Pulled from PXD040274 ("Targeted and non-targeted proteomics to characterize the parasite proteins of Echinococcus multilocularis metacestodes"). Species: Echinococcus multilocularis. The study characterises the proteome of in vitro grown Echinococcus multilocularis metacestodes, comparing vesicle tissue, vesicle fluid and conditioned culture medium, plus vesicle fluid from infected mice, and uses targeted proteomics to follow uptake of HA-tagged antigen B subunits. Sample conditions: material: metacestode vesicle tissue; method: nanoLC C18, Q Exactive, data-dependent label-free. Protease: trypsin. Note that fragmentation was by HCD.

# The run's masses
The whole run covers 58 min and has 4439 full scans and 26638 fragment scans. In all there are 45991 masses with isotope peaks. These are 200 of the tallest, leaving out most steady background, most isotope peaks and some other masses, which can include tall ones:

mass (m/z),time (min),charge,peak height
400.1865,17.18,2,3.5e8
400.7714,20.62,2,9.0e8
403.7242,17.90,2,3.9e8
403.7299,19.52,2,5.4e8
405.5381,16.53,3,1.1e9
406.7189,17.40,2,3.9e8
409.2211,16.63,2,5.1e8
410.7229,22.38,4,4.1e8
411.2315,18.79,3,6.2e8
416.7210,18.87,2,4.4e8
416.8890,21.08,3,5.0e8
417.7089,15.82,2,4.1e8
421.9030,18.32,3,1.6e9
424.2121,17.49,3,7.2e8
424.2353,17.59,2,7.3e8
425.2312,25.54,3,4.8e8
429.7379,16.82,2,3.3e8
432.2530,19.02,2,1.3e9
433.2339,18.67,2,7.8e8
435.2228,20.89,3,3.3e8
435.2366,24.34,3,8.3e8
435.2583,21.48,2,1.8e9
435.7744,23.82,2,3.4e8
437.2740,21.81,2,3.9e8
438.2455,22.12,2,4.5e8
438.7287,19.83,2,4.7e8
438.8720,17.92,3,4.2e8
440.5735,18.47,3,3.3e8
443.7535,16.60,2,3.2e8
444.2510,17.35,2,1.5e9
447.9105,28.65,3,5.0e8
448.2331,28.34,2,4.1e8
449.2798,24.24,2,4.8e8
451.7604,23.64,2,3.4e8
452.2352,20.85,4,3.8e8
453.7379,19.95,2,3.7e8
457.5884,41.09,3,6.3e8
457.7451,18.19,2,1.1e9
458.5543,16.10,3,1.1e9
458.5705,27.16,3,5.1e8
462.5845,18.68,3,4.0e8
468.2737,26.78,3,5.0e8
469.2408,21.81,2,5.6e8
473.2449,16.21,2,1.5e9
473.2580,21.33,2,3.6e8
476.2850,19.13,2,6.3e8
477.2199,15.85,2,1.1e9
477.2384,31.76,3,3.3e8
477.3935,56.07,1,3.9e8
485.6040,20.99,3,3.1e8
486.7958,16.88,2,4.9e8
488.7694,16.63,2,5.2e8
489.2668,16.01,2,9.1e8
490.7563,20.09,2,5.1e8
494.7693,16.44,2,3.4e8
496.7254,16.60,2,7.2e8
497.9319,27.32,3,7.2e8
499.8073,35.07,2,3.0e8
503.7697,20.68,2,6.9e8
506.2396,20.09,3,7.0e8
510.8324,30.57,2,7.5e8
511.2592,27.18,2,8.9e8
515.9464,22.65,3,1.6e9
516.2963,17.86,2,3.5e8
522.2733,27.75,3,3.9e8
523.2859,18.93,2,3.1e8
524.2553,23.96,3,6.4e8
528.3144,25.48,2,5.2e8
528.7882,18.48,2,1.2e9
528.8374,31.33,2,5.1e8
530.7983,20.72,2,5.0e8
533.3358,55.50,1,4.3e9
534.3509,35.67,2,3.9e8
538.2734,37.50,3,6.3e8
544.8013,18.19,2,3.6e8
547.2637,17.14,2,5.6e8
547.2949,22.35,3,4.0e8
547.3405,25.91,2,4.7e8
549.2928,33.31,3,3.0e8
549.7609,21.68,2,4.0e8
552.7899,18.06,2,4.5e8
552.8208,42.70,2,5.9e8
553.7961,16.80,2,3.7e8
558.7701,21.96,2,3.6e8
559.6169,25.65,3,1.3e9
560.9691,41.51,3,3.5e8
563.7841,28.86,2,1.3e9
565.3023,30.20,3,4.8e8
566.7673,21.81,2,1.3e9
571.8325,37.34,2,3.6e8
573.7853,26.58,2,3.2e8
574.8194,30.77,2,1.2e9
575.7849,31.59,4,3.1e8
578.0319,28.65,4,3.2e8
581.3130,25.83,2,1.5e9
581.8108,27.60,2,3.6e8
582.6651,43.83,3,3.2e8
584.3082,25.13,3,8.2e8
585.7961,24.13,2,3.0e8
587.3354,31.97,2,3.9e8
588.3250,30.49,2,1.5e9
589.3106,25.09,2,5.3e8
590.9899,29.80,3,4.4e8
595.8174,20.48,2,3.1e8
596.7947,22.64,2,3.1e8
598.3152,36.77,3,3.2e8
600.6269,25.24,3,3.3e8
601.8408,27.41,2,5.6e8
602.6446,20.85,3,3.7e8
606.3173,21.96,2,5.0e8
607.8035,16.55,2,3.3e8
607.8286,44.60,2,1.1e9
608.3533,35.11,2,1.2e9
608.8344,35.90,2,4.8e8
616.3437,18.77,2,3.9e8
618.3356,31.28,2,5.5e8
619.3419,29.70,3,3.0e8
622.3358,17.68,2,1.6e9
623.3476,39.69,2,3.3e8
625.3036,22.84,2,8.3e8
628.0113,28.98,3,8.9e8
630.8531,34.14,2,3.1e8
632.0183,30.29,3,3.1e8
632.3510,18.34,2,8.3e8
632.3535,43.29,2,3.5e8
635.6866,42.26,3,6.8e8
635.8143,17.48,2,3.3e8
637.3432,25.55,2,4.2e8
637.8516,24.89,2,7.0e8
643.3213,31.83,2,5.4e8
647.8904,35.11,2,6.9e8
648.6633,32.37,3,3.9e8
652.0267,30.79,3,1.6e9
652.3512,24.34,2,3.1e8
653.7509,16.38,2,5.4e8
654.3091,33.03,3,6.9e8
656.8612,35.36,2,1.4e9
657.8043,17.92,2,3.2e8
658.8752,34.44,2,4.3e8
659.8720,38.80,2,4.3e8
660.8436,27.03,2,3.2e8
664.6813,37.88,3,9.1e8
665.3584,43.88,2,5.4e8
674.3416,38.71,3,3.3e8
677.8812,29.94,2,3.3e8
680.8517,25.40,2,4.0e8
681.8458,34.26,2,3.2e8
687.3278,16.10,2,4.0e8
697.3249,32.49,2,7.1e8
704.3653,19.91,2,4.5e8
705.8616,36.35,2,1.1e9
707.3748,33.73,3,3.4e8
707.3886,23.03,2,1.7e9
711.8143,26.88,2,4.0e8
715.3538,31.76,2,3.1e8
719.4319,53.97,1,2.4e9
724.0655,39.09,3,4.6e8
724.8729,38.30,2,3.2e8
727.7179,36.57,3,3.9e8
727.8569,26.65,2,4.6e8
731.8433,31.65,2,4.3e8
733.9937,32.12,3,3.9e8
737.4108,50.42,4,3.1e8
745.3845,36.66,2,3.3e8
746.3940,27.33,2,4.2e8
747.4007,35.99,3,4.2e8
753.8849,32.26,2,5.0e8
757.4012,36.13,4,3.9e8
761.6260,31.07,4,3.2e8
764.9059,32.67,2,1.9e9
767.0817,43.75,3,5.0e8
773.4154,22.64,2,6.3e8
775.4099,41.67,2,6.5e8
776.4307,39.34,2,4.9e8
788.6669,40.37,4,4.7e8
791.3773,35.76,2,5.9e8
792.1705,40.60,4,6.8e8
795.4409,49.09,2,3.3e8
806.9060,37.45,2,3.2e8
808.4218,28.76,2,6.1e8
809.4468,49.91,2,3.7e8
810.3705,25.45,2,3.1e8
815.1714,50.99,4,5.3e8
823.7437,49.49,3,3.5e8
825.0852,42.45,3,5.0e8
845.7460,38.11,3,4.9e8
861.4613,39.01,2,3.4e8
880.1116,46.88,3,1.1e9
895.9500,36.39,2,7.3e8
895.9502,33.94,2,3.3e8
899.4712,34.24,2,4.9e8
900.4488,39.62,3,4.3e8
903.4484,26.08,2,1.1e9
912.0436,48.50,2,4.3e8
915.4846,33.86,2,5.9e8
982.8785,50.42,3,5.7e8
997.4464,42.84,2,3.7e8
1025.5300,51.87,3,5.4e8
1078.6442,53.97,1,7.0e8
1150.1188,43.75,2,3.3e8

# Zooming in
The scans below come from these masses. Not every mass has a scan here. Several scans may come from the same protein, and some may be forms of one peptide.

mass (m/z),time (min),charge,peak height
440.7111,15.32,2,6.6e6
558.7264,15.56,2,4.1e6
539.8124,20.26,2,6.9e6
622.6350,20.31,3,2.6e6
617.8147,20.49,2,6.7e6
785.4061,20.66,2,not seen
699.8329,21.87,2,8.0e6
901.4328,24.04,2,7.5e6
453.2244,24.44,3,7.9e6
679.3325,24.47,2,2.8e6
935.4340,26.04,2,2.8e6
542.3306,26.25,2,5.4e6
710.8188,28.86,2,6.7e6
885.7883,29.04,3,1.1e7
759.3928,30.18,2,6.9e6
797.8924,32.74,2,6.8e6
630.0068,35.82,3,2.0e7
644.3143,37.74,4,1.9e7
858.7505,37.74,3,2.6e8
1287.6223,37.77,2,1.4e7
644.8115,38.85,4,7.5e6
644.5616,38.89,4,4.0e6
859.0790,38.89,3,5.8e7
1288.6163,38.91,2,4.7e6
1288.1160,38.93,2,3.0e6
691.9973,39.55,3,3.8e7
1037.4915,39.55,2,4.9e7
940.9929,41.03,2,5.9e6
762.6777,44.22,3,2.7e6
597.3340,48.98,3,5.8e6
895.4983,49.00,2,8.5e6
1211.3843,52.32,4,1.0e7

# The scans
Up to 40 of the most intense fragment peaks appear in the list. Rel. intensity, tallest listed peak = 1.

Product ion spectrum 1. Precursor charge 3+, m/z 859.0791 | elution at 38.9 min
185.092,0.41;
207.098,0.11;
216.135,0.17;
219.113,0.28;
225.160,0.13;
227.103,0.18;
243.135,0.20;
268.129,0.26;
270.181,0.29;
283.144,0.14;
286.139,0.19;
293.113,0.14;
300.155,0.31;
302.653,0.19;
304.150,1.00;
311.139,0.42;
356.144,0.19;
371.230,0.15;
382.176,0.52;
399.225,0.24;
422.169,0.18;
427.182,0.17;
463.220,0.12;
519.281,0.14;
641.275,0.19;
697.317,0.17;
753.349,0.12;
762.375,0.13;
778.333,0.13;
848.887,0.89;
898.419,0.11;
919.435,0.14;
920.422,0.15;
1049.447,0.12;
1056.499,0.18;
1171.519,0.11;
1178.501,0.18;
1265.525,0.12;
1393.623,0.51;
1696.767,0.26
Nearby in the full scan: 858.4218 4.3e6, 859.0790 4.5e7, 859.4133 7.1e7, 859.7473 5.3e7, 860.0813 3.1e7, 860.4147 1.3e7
Proposed peptides:
#1 VGLEYFAVPEEAVN[Deamidated]HAAEESKPST (prob. 0.85)
#2 none of these (prob. 0.15)
Source protein: Hypoxanthine phosphoribosyltransferase (EmuJ_000758800, A0A068YCV1)
Assignments:
m/z 207.10: y2
m/z 270.18: b3
m/z 286.14: y3-H2O
m/z 300.16: int GLE
m/z 304.15: y3
m/z 356.14: int PEE
m/z 371.23: a4
m/z 382.18: int YFA
m/z 399.23: b4
m/z 427.18: int PEEA
m/z 463.22: int GLEY
m/z 519.28: y5
m/z 641.28: int PEEAVN[Deamidated]
m/z 762.38: b7-H2O
m/z 848.89: y16²⁺
m/z 898.42: y17²⁺
m/z 919.44: y9
m/z 1056.50: y10
m/z 1171.52: y11
m/z 1696.77: y16

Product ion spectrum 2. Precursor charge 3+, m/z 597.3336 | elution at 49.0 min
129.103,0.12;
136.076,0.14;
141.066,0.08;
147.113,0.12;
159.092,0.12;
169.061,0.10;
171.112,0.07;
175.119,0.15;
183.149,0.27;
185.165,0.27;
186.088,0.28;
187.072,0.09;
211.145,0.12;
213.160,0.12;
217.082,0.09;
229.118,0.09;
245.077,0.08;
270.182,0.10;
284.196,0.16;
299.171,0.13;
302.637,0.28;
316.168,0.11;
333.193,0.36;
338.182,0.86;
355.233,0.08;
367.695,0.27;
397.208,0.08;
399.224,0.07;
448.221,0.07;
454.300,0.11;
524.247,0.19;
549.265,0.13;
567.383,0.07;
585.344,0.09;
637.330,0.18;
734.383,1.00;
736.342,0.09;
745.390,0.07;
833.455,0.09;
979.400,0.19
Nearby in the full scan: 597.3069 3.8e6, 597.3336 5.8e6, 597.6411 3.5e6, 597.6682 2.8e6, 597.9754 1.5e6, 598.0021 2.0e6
Proposed peptides:
#1 ANLFLGEVLVPLADYR (prob. 0.99)
Source protein: Synaptotagmin protein 4 (A0A068Y6M1)
Assignments:
m/z 136.08: imm. Y
m/z 169.06: b2-NH3
m/z 171.11: int LG
m/z 175.12: y1
m/z 183.15: int PL-CO
m/z 186.09: b2
m/z 187.07: int GE
m/z 211.15: int PL
m/z 229.12: int EV
m/z 299.17: b3
m/z 338.18: y2
m/z 367.70: y6²⁺
m/z 397.21: int PLAD
m/z 399.22: int LGEV
m/z 524.25: y4
m/z 637.33: y5
m/z 734.38: y6
m/z 745.39: b7
m/z 833.46: y7
Likely co-fragmented peptide: VLGILAMIDEGETDWK, 3+, precursor 597.31. Ions: y1 147.11, b2 213.16, b3 270.18, y2 333.19, y3 448.22, y4 549.27, b6 567.38, y8 979.40

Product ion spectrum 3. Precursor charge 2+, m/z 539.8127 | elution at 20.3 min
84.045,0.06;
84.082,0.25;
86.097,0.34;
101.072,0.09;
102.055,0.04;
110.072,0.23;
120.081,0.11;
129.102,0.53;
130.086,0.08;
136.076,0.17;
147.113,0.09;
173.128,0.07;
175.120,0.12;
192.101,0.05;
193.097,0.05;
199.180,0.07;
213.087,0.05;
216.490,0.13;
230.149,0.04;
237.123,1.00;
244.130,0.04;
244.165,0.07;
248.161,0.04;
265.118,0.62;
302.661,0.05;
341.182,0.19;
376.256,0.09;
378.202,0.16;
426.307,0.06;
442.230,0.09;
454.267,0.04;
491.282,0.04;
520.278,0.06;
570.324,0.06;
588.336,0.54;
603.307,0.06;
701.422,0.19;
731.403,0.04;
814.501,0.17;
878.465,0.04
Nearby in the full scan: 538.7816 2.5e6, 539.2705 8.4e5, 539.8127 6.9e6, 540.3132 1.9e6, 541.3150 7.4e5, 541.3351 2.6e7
Proposed peptides:
#1 TYLLPDKTK (prob. 0.99)
Source protein: Synaptotagmin protein 4 (A0A068Y6M1)
Assignments:
m/z 84.08: imm. K-NH3
m/z 86.10: imm. L/I
m/z 129.10: y1-H2O
m/z 130.09: y1-NH3
m/z 136.08: imm. Y
m/z 147.11: y1
m/z 213.09: int PD
m/z 230.15: y2-H2O
m/z 237.12: a2
m/z 244.13: int DK
m/z 248.16: y2
m/z 265.12: b2
m/z 341.18: int PDK
m/z 376.26: y3
m/z 378.20: b3
m/z 442.23: int PDKT
m/z 454.27: int LPDK
m/z 491.28: b4
m/z 570.32: b5-H2O
m/z 588.34: b5
m/z 701.42: y6
m/z 814.50: y7

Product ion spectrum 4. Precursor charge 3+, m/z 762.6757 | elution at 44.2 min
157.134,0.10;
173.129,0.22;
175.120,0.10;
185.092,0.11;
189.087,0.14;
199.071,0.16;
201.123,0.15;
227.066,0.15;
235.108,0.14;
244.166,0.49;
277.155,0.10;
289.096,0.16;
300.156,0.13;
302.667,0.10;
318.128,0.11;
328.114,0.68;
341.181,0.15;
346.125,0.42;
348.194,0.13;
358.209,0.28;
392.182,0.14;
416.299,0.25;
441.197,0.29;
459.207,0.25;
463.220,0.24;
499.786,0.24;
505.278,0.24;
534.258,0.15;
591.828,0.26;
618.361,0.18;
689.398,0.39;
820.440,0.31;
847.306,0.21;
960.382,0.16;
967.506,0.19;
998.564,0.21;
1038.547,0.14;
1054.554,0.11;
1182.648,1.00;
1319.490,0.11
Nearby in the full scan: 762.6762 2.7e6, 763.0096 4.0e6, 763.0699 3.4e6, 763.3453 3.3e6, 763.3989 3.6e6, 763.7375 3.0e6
Proposed peptides:
#1 YDEAHC[Carbamidomethyl]ALC[Carbamidomethyl]GAAFMALFNPK (prob. 0.99)
Source protein: Synaptotagmin protein 4 (A0A068Y6M1)
Assignments:
m/z 244.17: y2
m/z 289.10: int C[Carbamidomethyl]GA
m/z 341.18: y3-NH3
m/z 358.21: y3
m/z 505.28: y4
m/z 618.36: y5
m/z 689.40: y6
m/z 820.44: y7
m/z 847.31: b7
m/z 960.38: b8
m/z 967.51: y8
m/z 1038.55: y9

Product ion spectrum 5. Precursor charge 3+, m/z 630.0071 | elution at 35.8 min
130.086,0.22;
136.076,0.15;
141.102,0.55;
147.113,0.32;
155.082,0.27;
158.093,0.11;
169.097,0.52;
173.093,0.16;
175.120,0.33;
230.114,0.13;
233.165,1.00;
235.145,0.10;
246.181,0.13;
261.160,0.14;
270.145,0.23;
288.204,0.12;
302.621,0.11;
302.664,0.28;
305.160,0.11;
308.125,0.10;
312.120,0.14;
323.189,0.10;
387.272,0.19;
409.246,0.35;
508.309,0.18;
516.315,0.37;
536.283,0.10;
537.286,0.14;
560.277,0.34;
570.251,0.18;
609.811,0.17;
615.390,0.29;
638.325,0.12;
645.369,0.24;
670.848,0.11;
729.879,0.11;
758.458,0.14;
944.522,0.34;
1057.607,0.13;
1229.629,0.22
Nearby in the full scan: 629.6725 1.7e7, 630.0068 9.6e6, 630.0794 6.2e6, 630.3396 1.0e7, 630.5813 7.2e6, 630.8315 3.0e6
Proposed peptides:
#1 FLPATQGDLGELHVYVK picked at isotope +1 (prob. 0.99)
Source protein: Synaptotagmin protein 4 (A0A068Y6M1)
Assignments:
m/z 130.09: y1-NH3
m/z 136.08: imm. Y
m/z 141.10: int PA-CO
m/z 147.11: y1
m/z 155.08: int AT-H2O
m/z 169.10: int PA
m/z 173.09: int AT
m/z 230.11: int TQ
m/z 233.17: a2
m/z 246.18: y2
m/z 261.16: b2
m/z 270.15: int PAT
m/z 323.19: y5²⁺
m/z 409.25: y3
m/z 508.31: y4
m/z 570.25: int PATQGD
m/z 645.37: y5
m/z 670.85: y12-NH3²⁺
m/z 729.88: y13²⁺
m/z 758.46: y6
m/z 944.52: y8
m/z 1057.61: y9
m/z 1229.63: y11

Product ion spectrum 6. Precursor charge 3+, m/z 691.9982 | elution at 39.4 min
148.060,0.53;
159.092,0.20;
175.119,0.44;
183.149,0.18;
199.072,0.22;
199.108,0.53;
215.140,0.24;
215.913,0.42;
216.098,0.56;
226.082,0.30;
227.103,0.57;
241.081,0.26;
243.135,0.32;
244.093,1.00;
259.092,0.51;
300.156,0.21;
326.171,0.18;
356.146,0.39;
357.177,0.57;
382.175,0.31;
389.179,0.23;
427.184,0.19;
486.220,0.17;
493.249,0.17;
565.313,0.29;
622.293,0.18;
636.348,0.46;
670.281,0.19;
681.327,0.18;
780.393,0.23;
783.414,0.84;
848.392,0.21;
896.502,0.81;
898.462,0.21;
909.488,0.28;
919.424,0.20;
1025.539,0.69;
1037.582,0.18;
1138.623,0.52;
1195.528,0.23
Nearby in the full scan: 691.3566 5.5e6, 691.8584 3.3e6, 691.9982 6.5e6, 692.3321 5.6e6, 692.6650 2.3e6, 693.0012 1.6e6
Proposed peptides:
#1 VGLEYFAVPEEAVNHAAEE (prob. 0.60)
#2 none of these (prob. 0.40)
Source protein: Hypoxanthine phosphoribosyltransferase (EmuJ_000758800, A0A068YCV1), if the peptide is right
Assignments:
m/z 148.06: y1
m/z 259.09: y2-H2O
m/z 670.28: y6
m/z 780.39: b7
m/z 1195.53: y11

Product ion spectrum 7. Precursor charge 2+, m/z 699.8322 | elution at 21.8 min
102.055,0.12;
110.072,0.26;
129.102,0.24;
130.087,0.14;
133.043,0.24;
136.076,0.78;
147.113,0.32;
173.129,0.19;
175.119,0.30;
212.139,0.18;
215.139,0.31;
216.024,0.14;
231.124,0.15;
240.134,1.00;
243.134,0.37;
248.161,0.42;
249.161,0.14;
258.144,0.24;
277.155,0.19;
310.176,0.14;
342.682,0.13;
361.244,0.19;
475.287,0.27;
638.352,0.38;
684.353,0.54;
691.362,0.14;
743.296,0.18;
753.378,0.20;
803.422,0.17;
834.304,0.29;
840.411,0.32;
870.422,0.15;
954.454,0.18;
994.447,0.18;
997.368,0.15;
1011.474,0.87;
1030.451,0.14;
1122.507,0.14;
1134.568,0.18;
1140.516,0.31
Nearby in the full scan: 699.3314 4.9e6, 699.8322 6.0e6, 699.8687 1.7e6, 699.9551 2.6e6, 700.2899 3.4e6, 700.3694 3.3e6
Proposed peptides:
#1 GSLEGNSDYNLTK picked at isotope +1 (prob. 0.99)
Source protein: Synaptotagmin protein 4 (A0A068Y6M1)
Assignments:
m/z 102.06: imm. E
m/z 129.10: y1-H2O
m/z 130.09: y1-NH3
m/z 136.08: imm. Y
m/z 147.11: y1
m/z 215.14: int LT
m/z 240.13: b3-H2O
m/z 243.13: int LE
m/z 248.16: y2
m/z 258.14: b3
m/z 361.24: y3
m/z 475.29: y4
m/z 638.35: y5
m/z 753.38: y6
m/z 840.41: y7
m/z 954.45: y8
m/z 994.45: y9-NH3
m/z 1011.47: y9
m/z 1122.51: y10-H2O
m/z 1140.52: y10

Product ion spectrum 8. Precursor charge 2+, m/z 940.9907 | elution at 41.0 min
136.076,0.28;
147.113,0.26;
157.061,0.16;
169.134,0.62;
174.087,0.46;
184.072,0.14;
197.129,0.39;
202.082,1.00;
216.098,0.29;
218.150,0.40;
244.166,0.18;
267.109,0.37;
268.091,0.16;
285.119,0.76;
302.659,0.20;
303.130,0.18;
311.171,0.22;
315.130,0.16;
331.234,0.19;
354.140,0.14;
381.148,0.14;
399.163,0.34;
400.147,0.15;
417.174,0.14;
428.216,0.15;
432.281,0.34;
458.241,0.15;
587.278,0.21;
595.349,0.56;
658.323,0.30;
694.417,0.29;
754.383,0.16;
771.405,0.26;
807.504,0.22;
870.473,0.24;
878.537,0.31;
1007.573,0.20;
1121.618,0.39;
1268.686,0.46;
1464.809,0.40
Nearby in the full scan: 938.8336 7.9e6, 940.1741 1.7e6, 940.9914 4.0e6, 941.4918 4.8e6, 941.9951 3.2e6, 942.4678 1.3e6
Proposed peptides:
#1 NSTNPVFNEALVYTIAK (prob. 0.99)
Source protein: Synaptotagmin protein 4 (A0A068Y6M1)
Assignments:
m/z 136.08: imm. Y
m/z 147.11: y1
m/z 169.13: int PV-CO
m/z 174.09: a2
m/z 184.07: b2-H2O
m/z 197.13: int PV
m/z 202.08: b2
m/z 216.10: int TN
m/z 218.15: y2
m/z 285.12: b3-H2O
m/z 303.13: b3
m/z 311.17: int NPV
m/z 315.13: int NEA
m/z 331.23: y3
m/z 399.16: b4-H2O
m/z 400.15: b4-NH3
m/z 417.17: b4
m/z 428.22: int NEAL
m/z 432.28: y4
m/z 458.24: int NPVF
m/z 587.28: int PVFNE
m/z 595.35: y5
m/z 658.32: int PVFNEA
m/z 694.42: y6
m/z 807.50: y7
m/z 878.54: y8
m/z 1007.57: y9
m/z 1121.62: y10
m/z 1268.69: y11
m/z 1464.81: y13

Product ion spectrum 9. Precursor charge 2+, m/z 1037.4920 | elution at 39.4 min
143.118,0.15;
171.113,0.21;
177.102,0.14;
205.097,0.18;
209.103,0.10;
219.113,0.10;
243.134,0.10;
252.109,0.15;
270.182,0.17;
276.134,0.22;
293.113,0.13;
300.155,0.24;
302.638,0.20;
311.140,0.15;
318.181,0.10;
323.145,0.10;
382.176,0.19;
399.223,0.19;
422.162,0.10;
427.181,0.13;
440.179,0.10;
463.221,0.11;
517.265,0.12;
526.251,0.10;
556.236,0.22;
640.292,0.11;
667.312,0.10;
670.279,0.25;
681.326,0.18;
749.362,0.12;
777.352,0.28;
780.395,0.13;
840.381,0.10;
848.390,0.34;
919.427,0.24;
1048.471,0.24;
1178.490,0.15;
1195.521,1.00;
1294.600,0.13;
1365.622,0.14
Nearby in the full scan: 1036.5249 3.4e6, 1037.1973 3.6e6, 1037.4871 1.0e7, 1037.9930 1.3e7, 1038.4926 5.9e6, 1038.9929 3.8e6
Against scan 1, the neutral mass is about 501.25 Da lighter. Shared peaks include that scan's b3 and b4. Shifted by that mass: scan 1's y11 to 670.28 (y6 here), y16 to 1195.52 (y11 here).
Proposed peptides:
#1 VGLEYFAVPEEAVNHAAEE (prob. 0.90)
Source protein: Hypoxanthine phosphoribosyltransferase (EmuJ_000758800, A0A068YCV1)
Assignments:
m/z 270.18: b3
m/z 300.16: int GLE
m/z 318.18: int FAV
m/z 323.15: int NHA
m/z 382.18: int YFA
m/z 399.22: b4
m/z 427.18: int PEEA
m/z 440.18: int EYF
m/z 463.22: int GLEY
m/z 526.25: int PEEAV
m/z 556.24: y5
m/z 640.29: int PEEAVN
m/z 670.28: y6
m/z 780.40: b7
m/z 840.38: y8
m/z 1178.49: y11-NH3
m/z 1195.52: y11
m/z 1294.60: y12
m/z 1365.62: y13

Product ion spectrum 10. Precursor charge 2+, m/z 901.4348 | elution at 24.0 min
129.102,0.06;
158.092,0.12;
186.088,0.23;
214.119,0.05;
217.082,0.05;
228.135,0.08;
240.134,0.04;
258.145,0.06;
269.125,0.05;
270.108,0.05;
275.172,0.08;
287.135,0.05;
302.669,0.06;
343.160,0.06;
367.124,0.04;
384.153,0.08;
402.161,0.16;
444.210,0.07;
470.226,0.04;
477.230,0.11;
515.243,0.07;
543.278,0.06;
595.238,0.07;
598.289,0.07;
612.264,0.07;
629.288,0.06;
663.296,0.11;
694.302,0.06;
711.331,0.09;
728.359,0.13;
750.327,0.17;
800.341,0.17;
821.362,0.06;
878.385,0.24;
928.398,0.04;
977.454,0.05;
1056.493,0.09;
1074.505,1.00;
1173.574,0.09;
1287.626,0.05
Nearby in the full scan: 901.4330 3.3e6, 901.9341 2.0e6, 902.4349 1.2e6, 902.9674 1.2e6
Proposed peptides:
#1 NATDLNVPVGASGESDQK (prob. 0.99)
Source protein: Synaptotagmin protein 4 (A0A068Y6M1)
Assignments:
m/z 129.10: y1-H2O
m/z 158.09: a2
m/z 186.09: b2
m/z 214.12: int NV
m/z 217.08: int TD
m/z 228.14: int LN
m/z 258.15: y2-NH3
m/z 269.13: b3-H2O
m/z 270.11: b3-NH3
m/z 275.17: y2
m/z 287.14: b3
m/z 343.16: int DLN
m/z 384.15: b4-H2O
m/z 402.16: b4
m/z 444.21: int TDLN
m/z 477.23: y4
m/z 515.24: b5
m/z 612.26: b6-NH3
m/z 629.29: b6
m/z 663.30: y6
m/z 711.33: b7-NH3
m/z 728.36: b7
m/z 750.33: y7
m/z 821.36: y8
m/z 878.39: y9
m/z 977.45: y10
m/z 1056.49: y11-H2O
m/z 1074.51: y11
m/z 1173.57: y12
m/z 1287.63: y13

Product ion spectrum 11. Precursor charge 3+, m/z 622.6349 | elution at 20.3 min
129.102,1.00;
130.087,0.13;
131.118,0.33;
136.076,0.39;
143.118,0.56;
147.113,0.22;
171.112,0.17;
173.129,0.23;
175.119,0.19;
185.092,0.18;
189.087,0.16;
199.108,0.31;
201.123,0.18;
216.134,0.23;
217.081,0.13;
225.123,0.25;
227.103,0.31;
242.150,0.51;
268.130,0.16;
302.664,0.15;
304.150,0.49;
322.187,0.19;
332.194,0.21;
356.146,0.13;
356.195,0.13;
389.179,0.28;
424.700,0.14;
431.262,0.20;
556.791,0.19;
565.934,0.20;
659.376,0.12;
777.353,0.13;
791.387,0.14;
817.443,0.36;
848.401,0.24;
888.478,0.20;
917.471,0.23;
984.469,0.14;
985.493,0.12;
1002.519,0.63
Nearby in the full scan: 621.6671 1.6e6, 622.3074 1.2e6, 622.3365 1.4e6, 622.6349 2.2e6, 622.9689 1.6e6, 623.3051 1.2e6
Proposed peptides:
#1 AVPEEAVNHAAEESKPST (prob. 0.60)
#2 none of these (prob. 0.40)
Source protein: Hypoxanthine phosphoribosyltransferase (EmuJ_000758800, A0A068YCV1), if the peptide is right
Assignments:
m/z 143.12: a2
m/z 171.11: b2
m/z 189.09: y2-H2O
m/z 304.15: y3
m/z 356.15: int PEE
m/z 389.18: y7²⁺
m/z 424.70: y8²⁺
m/z 777.35: y7
m/z 848.40: y8

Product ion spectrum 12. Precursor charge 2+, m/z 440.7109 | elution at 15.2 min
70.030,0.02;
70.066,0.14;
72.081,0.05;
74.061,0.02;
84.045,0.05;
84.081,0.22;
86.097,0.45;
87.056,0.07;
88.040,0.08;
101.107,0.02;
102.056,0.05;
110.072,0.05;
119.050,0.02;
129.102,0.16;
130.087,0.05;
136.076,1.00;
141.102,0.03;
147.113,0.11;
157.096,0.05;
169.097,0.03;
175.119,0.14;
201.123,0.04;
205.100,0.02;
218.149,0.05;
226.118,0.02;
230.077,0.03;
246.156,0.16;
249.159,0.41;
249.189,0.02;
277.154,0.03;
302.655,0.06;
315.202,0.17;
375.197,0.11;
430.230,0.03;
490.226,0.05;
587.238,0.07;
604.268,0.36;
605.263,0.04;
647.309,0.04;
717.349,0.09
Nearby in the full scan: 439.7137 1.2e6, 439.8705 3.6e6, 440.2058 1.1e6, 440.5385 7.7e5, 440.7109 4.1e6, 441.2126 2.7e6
Proposed peptides:
#1 YLNDEAR (prob. 0.99)
Source protein: Eukaryotic translation initiation factor 4C (EmuJ_000187500, A0A087W044)
Assignments:
m/z 84.05: imm. E-H2O
m/z 86.10: imm. L/I
m/z 87.06: imm. N
m/z 88.04: imm. D
m/z 102.06: imm. E
m/z 136.08: imm. Y
m/z 175.12: y1
m/z 230.08: int ND
m/z 246.16: y2
m/z 249.16: a2
m/z 277.15: b2
m/z 375.20: y3
m/z 490.23: y4
m/z 587.24: y5-NH3
m/z 604.27: y5
m/z 717.35: y6

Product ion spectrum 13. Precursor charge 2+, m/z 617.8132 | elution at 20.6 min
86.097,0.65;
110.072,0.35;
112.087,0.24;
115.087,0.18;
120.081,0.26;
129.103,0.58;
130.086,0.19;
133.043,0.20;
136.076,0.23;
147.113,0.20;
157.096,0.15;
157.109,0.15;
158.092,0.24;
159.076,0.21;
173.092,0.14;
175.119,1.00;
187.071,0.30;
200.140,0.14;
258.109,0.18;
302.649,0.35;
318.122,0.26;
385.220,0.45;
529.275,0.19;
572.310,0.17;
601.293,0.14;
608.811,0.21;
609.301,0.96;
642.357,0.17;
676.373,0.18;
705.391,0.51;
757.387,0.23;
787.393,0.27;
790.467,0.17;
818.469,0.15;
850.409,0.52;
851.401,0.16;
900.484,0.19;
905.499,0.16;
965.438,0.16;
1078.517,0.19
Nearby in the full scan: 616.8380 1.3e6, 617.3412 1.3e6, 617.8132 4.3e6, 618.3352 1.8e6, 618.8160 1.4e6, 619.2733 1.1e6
Proposed peptides:
#1 RLDSESVLC[Carbamidomethyl]R (prob. 0.99)
Source protein: Synaptotagmin protein 4 (A0A068Y6M1)
Assignments:
m/z 86.10: imm. L/I
m/z 112.09: imm. R-NH3
m/z 133.04: imm. C(cam)
m/z 157.11: y1-H2O
m/z 158.09: y1-NH3
m/z 175.12: y1
m/z 318.12: y2-NH3
m/z 385.22: b3
m/z 601.29: b5
m/z 608.81: parent-H2O²⁺
m/z 609.30: parent-NH3²⁺
m/z 787.39: b7
m/z 850.41: y7
m/z 900.48: b8
m/z 965.44: y8
m/z 1078.52: y9

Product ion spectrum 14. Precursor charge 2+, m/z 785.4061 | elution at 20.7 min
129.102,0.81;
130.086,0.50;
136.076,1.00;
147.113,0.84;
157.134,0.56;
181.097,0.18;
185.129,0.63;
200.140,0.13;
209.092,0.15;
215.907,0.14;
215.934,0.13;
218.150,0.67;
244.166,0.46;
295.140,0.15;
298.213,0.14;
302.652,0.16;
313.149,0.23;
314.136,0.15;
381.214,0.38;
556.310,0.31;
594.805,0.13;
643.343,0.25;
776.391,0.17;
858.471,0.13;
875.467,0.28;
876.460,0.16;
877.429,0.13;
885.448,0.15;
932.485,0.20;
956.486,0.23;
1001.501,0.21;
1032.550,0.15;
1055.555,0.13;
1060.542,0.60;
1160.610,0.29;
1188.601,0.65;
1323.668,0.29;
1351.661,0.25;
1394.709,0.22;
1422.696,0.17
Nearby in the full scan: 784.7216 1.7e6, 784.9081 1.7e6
Proposed peptides:
#1 ALIYREEGQQYAK picked at isotope +1 (prob. 0.99)
Source protein: Eukaryotic translation initiation factor 4C (EmuJ_000187500, A0A087W044)
Assignments:
m/z 129.10: y1-H2O
m/z 130.09: y1-NH3
m/z 136.08: imm. Y
m/z 147.11: y1
m/z 157.13: a2
m/z 185.13: b2
m/z 200.14: y2-H2O
m/z 218.15: y2
m/z 298.21: b3
m/z 381.21: y3
m/z 594.81: b10²⁺
m/z 776.39: parent-NH3²⁺
m/z 875.47: b7
m/z 932.49: b8
m/z 1032.55: a9
m/z 1060.54: b9
m/z 1160.61: a10
m/z 1188.60: b10
m/z 1323.67: a11
m/z 1351.66: b11
m/z 1394.71: a12
m/z 1422.70: b12

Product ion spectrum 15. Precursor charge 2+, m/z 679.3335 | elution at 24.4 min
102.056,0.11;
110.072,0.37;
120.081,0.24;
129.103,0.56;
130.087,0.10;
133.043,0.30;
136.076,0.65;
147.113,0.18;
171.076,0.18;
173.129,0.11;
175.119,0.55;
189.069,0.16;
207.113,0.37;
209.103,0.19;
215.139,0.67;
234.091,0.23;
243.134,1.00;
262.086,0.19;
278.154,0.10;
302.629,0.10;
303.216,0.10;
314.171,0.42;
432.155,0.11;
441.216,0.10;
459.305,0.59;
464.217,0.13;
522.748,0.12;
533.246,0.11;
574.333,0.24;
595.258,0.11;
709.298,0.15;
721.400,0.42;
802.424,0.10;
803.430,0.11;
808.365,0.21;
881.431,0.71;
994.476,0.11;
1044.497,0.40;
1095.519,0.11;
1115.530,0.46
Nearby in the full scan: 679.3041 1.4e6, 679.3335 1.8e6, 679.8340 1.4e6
Proposed peptides:
#1 LEAYC[Carbamidomethyl]FDGVKR (prob. 0.99)
Source protein: Eukaryotic translation initiation factor 4C (EmuJ_000187500, A0A087W044)
Assignments:
m/z 102.06: imm. E
m/z 120.08: imm. F
m/z 133.04: imm. C(cam)
m/z 136.08: imm. Y
m/z 175.12: y1
m/z 215.14: a2
m/z 243.13: b2
m/z 303.22: y2
m/z 314.17: b3
m/z 441.22: y7²⁺
m/z 459.31: y4
m/z 522.75: y8²⁺
m/z 574.33: y5
m/z 721.40: y6
m/z 881.43: y7
m/z 1044.50: y8
m/z 1115.53: y9

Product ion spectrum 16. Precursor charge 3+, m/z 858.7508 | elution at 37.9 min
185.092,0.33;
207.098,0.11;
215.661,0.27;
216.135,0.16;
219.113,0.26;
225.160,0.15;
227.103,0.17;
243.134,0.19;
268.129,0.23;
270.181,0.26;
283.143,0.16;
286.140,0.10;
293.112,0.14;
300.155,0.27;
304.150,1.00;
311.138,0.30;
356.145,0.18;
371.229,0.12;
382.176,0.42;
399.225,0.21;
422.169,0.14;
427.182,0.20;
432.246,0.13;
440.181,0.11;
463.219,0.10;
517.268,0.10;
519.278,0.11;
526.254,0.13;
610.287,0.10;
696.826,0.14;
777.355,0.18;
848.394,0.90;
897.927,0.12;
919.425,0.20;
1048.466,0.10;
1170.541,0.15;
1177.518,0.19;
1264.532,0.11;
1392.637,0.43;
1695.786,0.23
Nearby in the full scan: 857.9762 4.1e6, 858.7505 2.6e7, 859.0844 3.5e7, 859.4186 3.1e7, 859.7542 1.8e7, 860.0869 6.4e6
Relative to scan 1, this peptide measures about 0.98 Da lighter. Recurring here: that scan's b3, b4, y2, y3, y5 and y9. Shifted by that mass, divided by the ion's charge: scan 1's y11 to 1170.54, y16 to 1695.79, y17²⁺ to 897.93.
Proposed peptides:
#1 VGLEYFAVPEEAVNHAAEESKPST (prob. 0.99)
Source protein: Hypoxanthine phosphoribosyltransferase (EmuJ_000758800, A0A068YCV1)
Assignments:
m/z 185.09: int PS
m/z 207.10: y2
m/z 216.14: int SK
m/z 219.11: int FA
m/z 227.10: int PE
m/z 243.13: int LE
m/z 270.18: b3
m/z 283.14: int YF-CO
m/z 286.14: y3-H2O
m/z 293.11: int EY
m/z 300.16: int GLE
m/z 304.15: y3
m/z 311.14: int YF
m/z 356.15: int PEE
m/z 371.23: a4
m/z 382.18: int YFA
m/z 399.23: b4
m/z 422.17: int EYF-H2O
m/z 427.18: int PEEA
m/z 432.25: y4
m/z 440.18: int EYF
m/z 463.22: int GLEY
m/z 519.28: y5
m/z 526.25: int PEEAV
m/z 777.36: y7
m/z 848.39: y8
m/z 897.93: y17²⁺
m/z 919.43: y9
m/z 1170.54: y11
m/z 1695.79: y16

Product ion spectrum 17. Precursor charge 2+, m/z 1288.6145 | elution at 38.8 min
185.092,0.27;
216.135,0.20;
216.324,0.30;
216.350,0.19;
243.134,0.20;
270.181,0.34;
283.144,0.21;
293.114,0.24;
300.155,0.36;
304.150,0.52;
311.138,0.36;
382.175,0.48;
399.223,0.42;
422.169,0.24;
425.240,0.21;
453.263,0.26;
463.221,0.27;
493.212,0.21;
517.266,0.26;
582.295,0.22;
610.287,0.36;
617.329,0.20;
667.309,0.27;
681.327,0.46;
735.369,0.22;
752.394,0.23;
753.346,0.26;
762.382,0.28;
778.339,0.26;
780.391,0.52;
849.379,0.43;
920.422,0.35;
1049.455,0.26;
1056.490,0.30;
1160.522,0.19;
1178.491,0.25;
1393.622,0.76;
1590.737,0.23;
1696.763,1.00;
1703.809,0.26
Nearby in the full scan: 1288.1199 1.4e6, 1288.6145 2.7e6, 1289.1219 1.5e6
Proposed peptides:
#1 VGLEYFAVPEEAVN[Deamidated]HAAEESKPST picked at isotope +1 (prob. 0.80)
#2 none of these (prob. 0.20)
Source protein: Hypoxanthine phosphoribosyltransferase (EmuJ_000758800, A0A068YCV1), if the peptide is right
Assignments:
m/z 270.18: b3
m/z 300.16: int GLE
m/z 304.15: y3
m/z 382.18: int YFA
m/z 399.22: b4
m/z 463.22: int GLEY
m/z 752.39: a7
m/z 762.38: b7-H2O
m/z 780.39: b7
m/z 1056.49: y10
m/z 1696.76: y16

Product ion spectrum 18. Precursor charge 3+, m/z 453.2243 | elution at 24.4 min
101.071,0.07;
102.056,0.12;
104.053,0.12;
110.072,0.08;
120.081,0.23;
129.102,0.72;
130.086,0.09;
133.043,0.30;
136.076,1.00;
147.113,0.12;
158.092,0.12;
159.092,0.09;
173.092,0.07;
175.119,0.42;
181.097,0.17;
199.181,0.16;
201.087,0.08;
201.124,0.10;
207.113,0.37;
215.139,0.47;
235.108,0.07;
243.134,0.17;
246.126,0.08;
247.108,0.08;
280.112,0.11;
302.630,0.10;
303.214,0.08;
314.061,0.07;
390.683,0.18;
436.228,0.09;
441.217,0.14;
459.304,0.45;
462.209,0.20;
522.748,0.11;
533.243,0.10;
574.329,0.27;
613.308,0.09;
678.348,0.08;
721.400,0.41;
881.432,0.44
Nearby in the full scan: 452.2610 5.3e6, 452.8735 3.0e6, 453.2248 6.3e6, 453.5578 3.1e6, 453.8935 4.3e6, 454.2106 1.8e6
Same neutral mass as scan 15, at another charge and at about the same time. Recurring here: scan 15's y1, y2, y4, y5, y6, y7, y7²⁺ and y8²⁺.
Proposed peptides:
#1 LEAYC[Carbamidomethyl]FDGVKR (prob. 0.99)
Source protein: Eukaryotic translation initiation factor 4C (EmuJ_000187500, A0A087W044)
Assignments:
m/z 102.06: imm. E
m/z 120.08: imm. F
m/z 133.04: imm. C(cam)
m/z 136.08: imm. Y
m/z 158.09: y1-NH3
m/z 173.09: int EA-CO
m/z 175.12: y1
m/z 201.09: int EA
m/z 207.11: int AY-CO
m/z 215.14: a2
m/z 235.11: int AY
m/z 243.13: b2
m/z 303.21: y2
m/z 441.22: y7²⁺
m/z 459.30: y4
m/z 522.75: y8²⁺
m/z 574.33: y5
m/z 721.40: y6
m/z 881.43: y7

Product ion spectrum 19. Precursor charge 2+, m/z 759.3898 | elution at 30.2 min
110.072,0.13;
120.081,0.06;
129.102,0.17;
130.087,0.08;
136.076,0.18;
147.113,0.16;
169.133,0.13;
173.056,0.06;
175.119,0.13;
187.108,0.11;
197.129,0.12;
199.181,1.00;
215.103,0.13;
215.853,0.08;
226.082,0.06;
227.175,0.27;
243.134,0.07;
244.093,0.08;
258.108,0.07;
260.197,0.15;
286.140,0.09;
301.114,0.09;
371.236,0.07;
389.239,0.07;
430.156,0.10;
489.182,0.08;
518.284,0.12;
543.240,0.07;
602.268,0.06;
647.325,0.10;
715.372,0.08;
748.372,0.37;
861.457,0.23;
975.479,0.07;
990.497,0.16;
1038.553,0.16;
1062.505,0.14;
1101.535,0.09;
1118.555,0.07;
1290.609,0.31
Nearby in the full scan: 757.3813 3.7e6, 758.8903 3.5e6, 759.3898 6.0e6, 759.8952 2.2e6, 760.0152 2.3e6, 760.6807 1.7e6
Proposed peptides:
#1 LLGDQEITEEELK picked at isotope +1 (prob. 0.99)
Source protein: Synaptotagmin protein 4 (A0A068Y6M1)
Assignments:
m/z 129.10: y1-H2O
m/z 130.09: y1-NH3
m/z 147.11: y1
m/z 173.06: int GD
m/z 199.18: a2
m/z 227.18: b2
m/z 243.13: int EI
m/z 244.09: int DQ
m/z 258.11: int QE
m/z 260.20: y2
m/z 286.14: int LGD
m/z 301.11: int GDQ
m/z 389.24: y3
m/z 430.16: int GDQE
m/z 489.18: int TEEE
m/z 518.28: y4
m/z 647.33: y5
m/z 748.37: y6
m/z 861.46: y7
m/z 990.50: y8
m/z 1101.54: y9-NH3
m/z 1118.56: y9
m/z 1290.61: y11

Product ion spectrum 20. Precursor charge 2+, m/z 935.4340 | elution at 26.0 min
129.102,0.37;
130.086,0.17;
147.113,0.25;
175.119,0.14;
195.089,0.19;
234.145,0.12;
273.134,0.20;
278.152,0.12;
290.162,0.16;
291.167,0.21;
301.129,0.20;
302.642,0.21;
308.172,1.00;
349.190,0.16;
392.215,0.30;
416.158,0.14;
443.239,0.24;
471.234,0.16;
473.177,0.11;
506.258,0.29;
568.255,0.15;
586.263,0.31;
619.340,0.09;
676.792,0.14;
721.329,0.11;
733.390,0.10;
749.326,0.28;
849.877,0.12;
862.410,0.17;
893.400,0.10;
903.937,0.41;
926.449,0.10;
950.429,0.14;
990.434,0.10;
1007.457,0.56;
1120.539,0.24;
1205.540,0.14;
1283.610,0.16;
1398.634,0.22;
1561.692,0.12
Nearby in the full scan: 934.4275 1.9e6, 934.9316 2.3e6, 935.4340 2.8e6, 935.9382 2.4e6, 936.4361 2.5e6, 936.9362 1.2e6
Proposed peptides:
#1 LGHYDYLGGC[Carbamidomethyl]NLNTGSK picked at isotope +1 (prob. 0.99)
Source protein: Synaptotagmin protein 4 (A0A068Y6M1)
Assignments:
m/z 129.10: y1-H2O
m/z 130.09: y1-NH3
m/z 147.11: y1
m/z 195.09: int GH
m/z 234.15: y2
m/z 273.13: int HY-CO
m/z 290.16: b3-H2O
m/z 291.17: y3
m/z 301.13: int HY
m/z 308.17: b3
m/z 392.22: y4
m/z 416.16: int HYD
m/z 443.24: a4
m/z 471.23: b4
m/z 473.18: int GHYD
m/z 506.26: y5
m/z 568.26: b5-H2O
m/z 586.26: b5
m/z 619.34: y6
m/z 721.33: a6
m/z 733.39: y7
m/z 749.33: b6
m/z 849.88: y15²⁺
m/z 862.41: b7
m/z 950.43: y9
m/z 990.43: y10-NH3
m/z 1007.46: y10
m/z 1120.54: y11
m/z 1283.61: y12
m/z 1398.63: y13
m/z 1561.69: y14

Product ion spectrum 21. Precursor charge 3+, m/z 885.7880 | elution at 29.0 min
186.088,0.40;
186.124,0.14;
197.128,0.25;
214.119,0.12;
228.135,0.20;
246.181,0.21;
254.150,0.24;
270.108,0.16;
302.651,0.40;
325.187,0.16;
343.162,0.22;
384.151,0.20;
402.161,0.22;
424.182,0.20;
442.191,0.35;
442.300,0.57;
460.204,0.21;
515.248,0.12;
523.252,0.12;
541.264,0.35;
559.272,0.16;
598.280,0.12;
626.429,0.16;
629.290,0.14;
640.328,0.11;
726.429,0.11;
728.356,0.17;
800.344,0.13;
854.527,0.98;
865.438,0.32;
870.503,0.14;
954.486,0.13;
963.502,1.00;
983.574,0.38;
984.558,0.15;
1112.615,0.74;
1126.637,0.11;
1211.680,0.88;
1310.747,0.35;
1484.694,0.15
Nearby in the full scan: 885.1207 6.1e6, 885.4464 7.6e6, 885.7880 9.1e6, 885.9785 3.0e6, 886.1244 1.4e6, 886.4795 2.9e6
Proposed peptides:
#1 NATDLNVPVGASGESDQKNSLNPVVK picked at isotope +2 (prob. 0.90)
Source protein: Synaptotagmin protein 4 (A0A068Y6M1)
Assignments:
m/z 186.09: b2
m/z 228.14: int VGA
m/z 246.18: y2
m/z 254.15: int PVG
m/z 270.11: b3-NH3
m/z 325.19: int LNP
m/z 343.16: int DLN
m/z 384.15: b4-H2O
m/z 402.16: b4
m/z 442.30: y4
m/z 515.25: b5
m/z 629.29: b6
m/z 728.36: b7
m/z 865.44: y17²⁺
m/z 870.50: y8
m/z 954.49: y19-H2O²⁺
m/z 963.50: y19²⁺

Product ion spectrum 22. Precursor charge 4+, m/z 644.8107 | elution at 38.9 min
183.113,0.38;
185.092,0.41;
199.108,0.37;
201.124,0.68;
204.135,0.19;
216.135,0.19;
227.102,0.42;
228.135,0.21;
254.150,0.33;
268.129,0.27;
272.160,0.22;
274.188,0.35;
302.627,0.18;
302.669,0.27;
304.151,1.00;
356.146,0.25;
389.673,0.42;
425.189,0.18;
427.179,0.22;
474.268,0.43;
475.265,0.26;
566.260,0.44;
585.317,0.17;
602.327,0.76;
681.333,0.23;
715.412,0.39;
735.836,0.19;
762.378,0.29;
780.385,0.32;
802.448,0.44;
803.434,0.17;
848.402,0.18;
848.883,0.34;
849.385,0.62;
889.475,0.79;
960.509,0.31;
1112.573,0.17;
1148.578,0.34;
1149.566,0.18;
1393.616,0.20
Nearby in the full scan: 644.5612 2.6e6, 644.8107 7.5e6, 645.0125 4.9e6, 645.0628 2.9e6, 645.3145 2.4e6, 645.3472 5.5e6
Proposed peptides:
#1 VGLEYFAVPEEAVN[Deamidated]HAAEESKPST picked at isotope +1 (prob. 0.60)
#2 none of these (prob. 0.40)
Source protein: Hypoxanthine phosphoribosyltransferase (EmuJ_000758800, A0A068YCV1), if the peptide is right
Assignments:
m/z 304.15: y3
m/z 356.15: int PEE
m/z 427.18: int PEEA
m/z 566.26: y16³⁺
m/z 735.84: y14²⁺
m/z 762.38: b7-H2O
m/z 780.39: b7
m/z 848.40: y8
m/z 848.88: y16²⁺
m/z 849.39: y16²⁺ isotope

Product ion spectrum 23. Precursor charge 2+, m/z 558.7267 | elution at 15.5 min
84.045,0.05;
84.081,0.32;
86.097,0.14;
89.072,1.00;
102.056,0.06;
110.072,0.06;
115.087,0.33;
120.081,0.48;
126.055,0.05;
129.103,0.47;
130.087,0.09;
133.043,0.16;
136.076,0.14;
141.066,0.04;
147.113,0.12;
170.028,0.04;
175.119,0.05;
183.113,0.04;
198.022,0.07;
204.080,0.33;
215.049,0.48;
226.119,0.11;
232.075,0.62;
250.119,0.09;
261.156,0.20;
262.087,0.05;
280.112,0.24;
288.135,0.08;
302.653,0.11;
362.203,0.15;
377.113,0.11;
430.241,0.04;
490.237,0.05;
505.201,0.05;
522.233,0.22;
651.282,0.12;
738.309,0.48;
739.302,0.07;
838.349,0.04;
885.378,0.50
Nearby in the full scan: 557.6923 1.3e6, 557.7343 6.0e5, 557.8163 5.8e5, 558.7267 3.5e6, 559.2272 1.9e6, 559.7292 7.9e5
Proposed peptides:
#1 AC[Carbamidomethyl]FSEC[Carbamidomethyl]TNK (prob. 0.99)
Source protein: Synaptotagmin protein 4 (A0A068Y6M1)
Assignments:
m/z 84.05: imm. E-H2O
m/z 84.08: imm. K-NH3
m/z 102.06: imm. E
m/z 120.08: imm. F
m/z 129.10: y1-H2O
m/z 130.09: y1-NH3
m/z 133.04: imm. C(cam)
m/z 147.11: y1
m/z 204.08: a2
m/z 232.08: b2
m/z 261.16: y2
m/z 262.09: int C[Carbamidomethyl]T
m/z 362.20: y3
m/z 377.11: int SEC[Carbamidomethyl]
m/z 522.23: y4
m/z 651.28: y5
m/z 738.31: y6
m/z 885.38: y7

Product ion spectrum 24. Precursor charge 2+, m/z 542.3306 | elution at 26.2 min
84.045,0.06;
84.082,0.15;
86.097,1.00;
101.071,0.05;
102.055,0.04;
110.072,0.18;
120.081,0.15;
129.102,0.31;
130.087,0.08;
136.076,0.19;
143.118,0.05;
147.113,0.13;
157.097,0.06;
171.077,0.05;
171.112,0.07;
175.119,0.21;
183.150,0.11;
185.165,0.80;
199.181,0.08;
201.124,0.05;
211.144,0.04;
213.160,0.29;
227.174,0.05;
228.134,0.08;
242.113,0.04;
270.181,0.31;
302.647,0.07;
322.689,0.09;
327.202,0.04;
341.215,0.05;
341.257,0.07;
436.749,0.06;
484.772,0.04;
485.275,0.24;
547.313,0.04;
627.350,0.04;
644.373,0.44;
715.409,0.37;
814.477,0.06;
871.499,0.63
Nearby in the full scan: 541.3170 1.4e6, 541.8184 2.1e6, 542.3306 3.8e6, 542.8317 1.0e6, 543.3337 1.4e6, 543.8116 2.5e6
Proposed peptides:
#1 VIGVAPTSALR (prob. 0.99)
Source protein: Synaptotagmin protein 4 (A0A068Y6M1)
Assignments:
m/z 86.10: imm. L/I
m/z 129.10: int GV-CO
m/z 143.12: int IG-CO
m/z 157.10: int GV
m/z 171.11: int IG
m/z 175.12: y1
m/z 185.17: a2
m/z 213.16: b2
m/z 228.13: int GVA
m/z 270.18: b3
m/z 322.69: y6²⁺
m/z 627.35: y6-NH3
m/z 644.37: y6
m/z 715.41: y7
m/z 814.48: y8
m/z 871.50: y9

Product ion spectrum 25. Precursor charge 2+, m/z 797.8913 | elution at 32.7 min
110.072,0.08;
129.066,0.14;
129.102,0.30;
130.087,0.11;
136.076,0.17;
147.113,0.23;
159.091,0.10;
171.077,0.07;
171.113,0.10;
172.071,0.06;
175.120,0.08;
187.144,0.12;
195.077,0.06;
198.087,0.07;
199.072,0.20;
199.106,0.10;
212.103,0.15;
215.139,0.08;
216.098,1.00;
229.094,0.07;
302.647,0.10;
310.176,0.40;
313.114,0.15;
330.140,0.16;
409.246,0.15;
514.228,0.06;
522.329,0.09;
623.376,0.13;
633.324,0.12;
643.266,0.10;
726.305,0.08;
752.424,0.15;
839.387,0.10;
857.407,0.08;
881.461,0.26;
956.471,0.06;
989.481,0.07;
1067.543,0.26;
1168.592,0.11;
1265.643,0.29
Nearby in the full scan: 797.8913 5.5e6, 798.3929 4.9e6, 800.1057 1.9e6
Proposed peptides:
#1 TNNPTWEETLVYK (prob. 0.99)
Source protein: Synaptotagmin protein 4 (A0A068Y6M1)
Assignments:
m/z 129.10: y1-H2O
m/z 130.09: y1-NH3
m/z 136.08: imm. Y
m/z 147.11: y1
m/z 159.09: imm. W
m/z 171.11: int PT-CO
m/z 187.14: int TL-CO
m/z 198.09: b2-H2O
m/z 199.07: b2-NH3
m/z 199.11: int PT
m/z 212.10: int NP
m/z 215.14: int TL
m/z 216.10: b2
m/z 229.09: int NN
m/z 310.18: y2
m/z 313.11: b3-NH3
m/z 330.14: b3
m/z 409.25: y3
m/z 514.23: int PTWE
m/z 522.33: y4
m/z 623.38: y5
m/z 633.32: y10²⁺
m/z 752.42: y6
m/z 881.46: y7
m/z 1067.54: y8
m/z 1168.59: y9
m/z 1265.64: y10

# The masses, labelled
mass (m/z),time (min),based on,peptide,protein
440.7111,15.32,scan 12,YLNDEAR,Eukaryotic translation initiation factor 4C (A0A087W044)
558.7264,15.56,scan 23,AC[Carbamidomethyl]FSEC[Carbamidomethyl]TNK,Synaptotagmin protein 4 (A0A068Y6M1)
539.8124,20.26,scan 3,TYLLPDKTK,Synaptotagmin protein 4 (A0A068Y6M1)
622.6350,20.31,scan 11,AVPEEAVNHAAEESKPST (uncertain),"Hypoxanthine phosphoribosyltransferase (A0A068YCV1), if the peptide is right"
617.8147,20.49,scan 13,RLDSESVLC[Carbamidomethyl]R,Synaptotagmin protein 4 (A0A068Y6M1)
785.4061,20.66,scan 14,ALIYREEGQQYAK picked at isotope +1,Eukaryotic translation initiation factor 4C (A0A087W044)
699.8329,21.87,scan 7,GSLEGNSDYNLTK picked at isotope +1,Synaptotagmin protein 4 (A0A068Y6M1)
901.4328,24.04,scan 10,NATDLNVPVGASGESDQK,Synaptotagmin protein 4 (A0A068Y6M1)
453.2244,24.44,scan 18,LEAYC[Carbamidomethyl]FDGVKR,Eukaryotic translation initiation factor 4C (A0A087W044)
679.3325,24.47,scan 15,LEAYC[Carbamidomethyl]FDGVKR,Eukaryotic translation initiation factor 4C (A0A087W044)
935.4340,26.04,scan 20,LGHYDYLGGC[Carbamidomethyl]NLNTGSK picked at isotope +1,Synaptotagmin protein 4 (A0A068Y6M1)
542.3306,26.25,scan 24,VIGVAPTSALR,Synaptotagmin protein 4 (A0A068Y6M1)
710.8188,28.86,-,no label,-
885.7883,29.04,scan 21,NATDLNVPVGASGESDQKNSLNPVVK picked at isotope +2,Synaptotagmin protein 4 (A0A068Y6M1)
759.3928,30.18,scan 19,LLGDQEITEEELK picked at isotope +1,Synaptotagmin protein 4 (A0A068Y6M1)
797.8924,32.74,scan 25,TNNPTWEETLVYK,Synaptotagmin protein 4 (A0A068Y6M1)
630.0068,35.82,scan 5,FLPATQGDLGELHVYVK picked at isotope +1,Synaptotagmin protein 4 (A0A068Y6M1)
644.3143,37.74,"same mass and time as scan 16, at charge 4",VGLEYFAVPEEAVNHAAEESKPST,Hypoxanthine phosphoribosyltransferase (A0A068YCV1)
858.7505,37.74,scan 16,VGLEYFAVPEEAVNHAAEESKPST,Hypoxanthine phosphoribosyltransferase (A0A068YCV1)
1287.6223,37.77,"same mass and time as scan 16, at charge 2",VGLEYFAVPEEAVNHAAEESKPST,Hypoxanthine phosphoribosyltransferase (A0A068YCV1)
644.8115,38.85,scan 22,VGLEYFAVPEEAVN[Deamidated]HAAEESKPST picked at isotope +1 (uncertain),"Hypoxanthine phosphoribosyltransferase (A0A068YCV1), if the peptide is right"
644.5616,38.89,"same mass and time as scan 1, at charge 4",VGLEYFAVPEEAVN[Deamidated]HAAEESKPST,Hypoxanthine phosphoribosyltransferase (A0A068YCV1)
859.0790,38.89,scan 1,VGLEYFAVPEEAVN[Deamidated]HAAEESKPST,Hypoxanthine phosphoribosyltransferase (A0A068YCV1)
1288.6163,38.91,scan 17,VGLEYFAVPEEAVN[Deamidated]HAAEESKPST picked at isotope +1 (uncertain),"Hypoxanthine phosphoribosyltransferase (A0A068YCV1), if the peptide is right"
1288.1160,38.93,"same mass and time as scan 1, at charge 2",VGLEYFAVPEEAVN[Deamidated]HAAEESKPST,Hypoxanthine phosphoribosyltransferase (A0A068YCV1)
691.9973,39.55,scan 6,VGLEYFAVPEEAVNHAAEE (uncertain),"Hypoxanthine phosphoribosyltransferase (A0A068YCV1), if the peptide is right"
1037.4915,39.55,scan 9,VGLEYFAVPEEAVNHAAEE,Hypoxanthine phosphoribosyltransferase (A0A068YCV1)
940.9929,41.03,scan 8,NSTNPVFNEALVYTIAK,Synaptotagmin protein 4 (A0A068Y6M1)
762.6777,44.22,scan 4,YDEAHC[Carbamidomethyl]ALC[Carbamidomethyl]GAAFMALFNPK,Synaptotagmin protein 4 (A0A068Y6M1)
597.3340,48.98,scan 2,ANLFLGEVLVPLADYR,Synaptotagmin protein 4 (A0A068Y6M1)
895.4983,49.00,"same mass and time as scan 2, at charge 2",ANLFLGEVLVPLADYR,Synaptotagmin protein 4 (A0A068Y6M1)
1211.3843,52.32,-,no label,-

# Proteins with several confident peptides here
- Scans 1, 9 and 16: 2 peptides of Hypoxanthine phosphoribosyltransferase (EmuJ_000758800, A0A068YCV1). These scans cover residues 260-283 of its 283 residues. Scans 6, 11, 17 and 22 may belong here too.
- Scans 2, 3, 4, 5, 7, 8, 10, 13, 19, 20, 21, 23, 24 and 25: 14 peptides of Synaptotagmin protein 4 (A0A068Y6M1). These scans cover residues 61-73, 113-132, 150-168, 188-198, 443-451, 462-478, 498-513, 527-539, 548-590, 611-623 and 645-661 of its 698 residues.
- Scans 12, 14, 15 and 18: 3 peptides of Eukaryotic translation initiation factor 4C (EmuJ_000187500, A0A087W044). These scans cover residues 25-37, 47-57 and 95-101 of its 230 residues.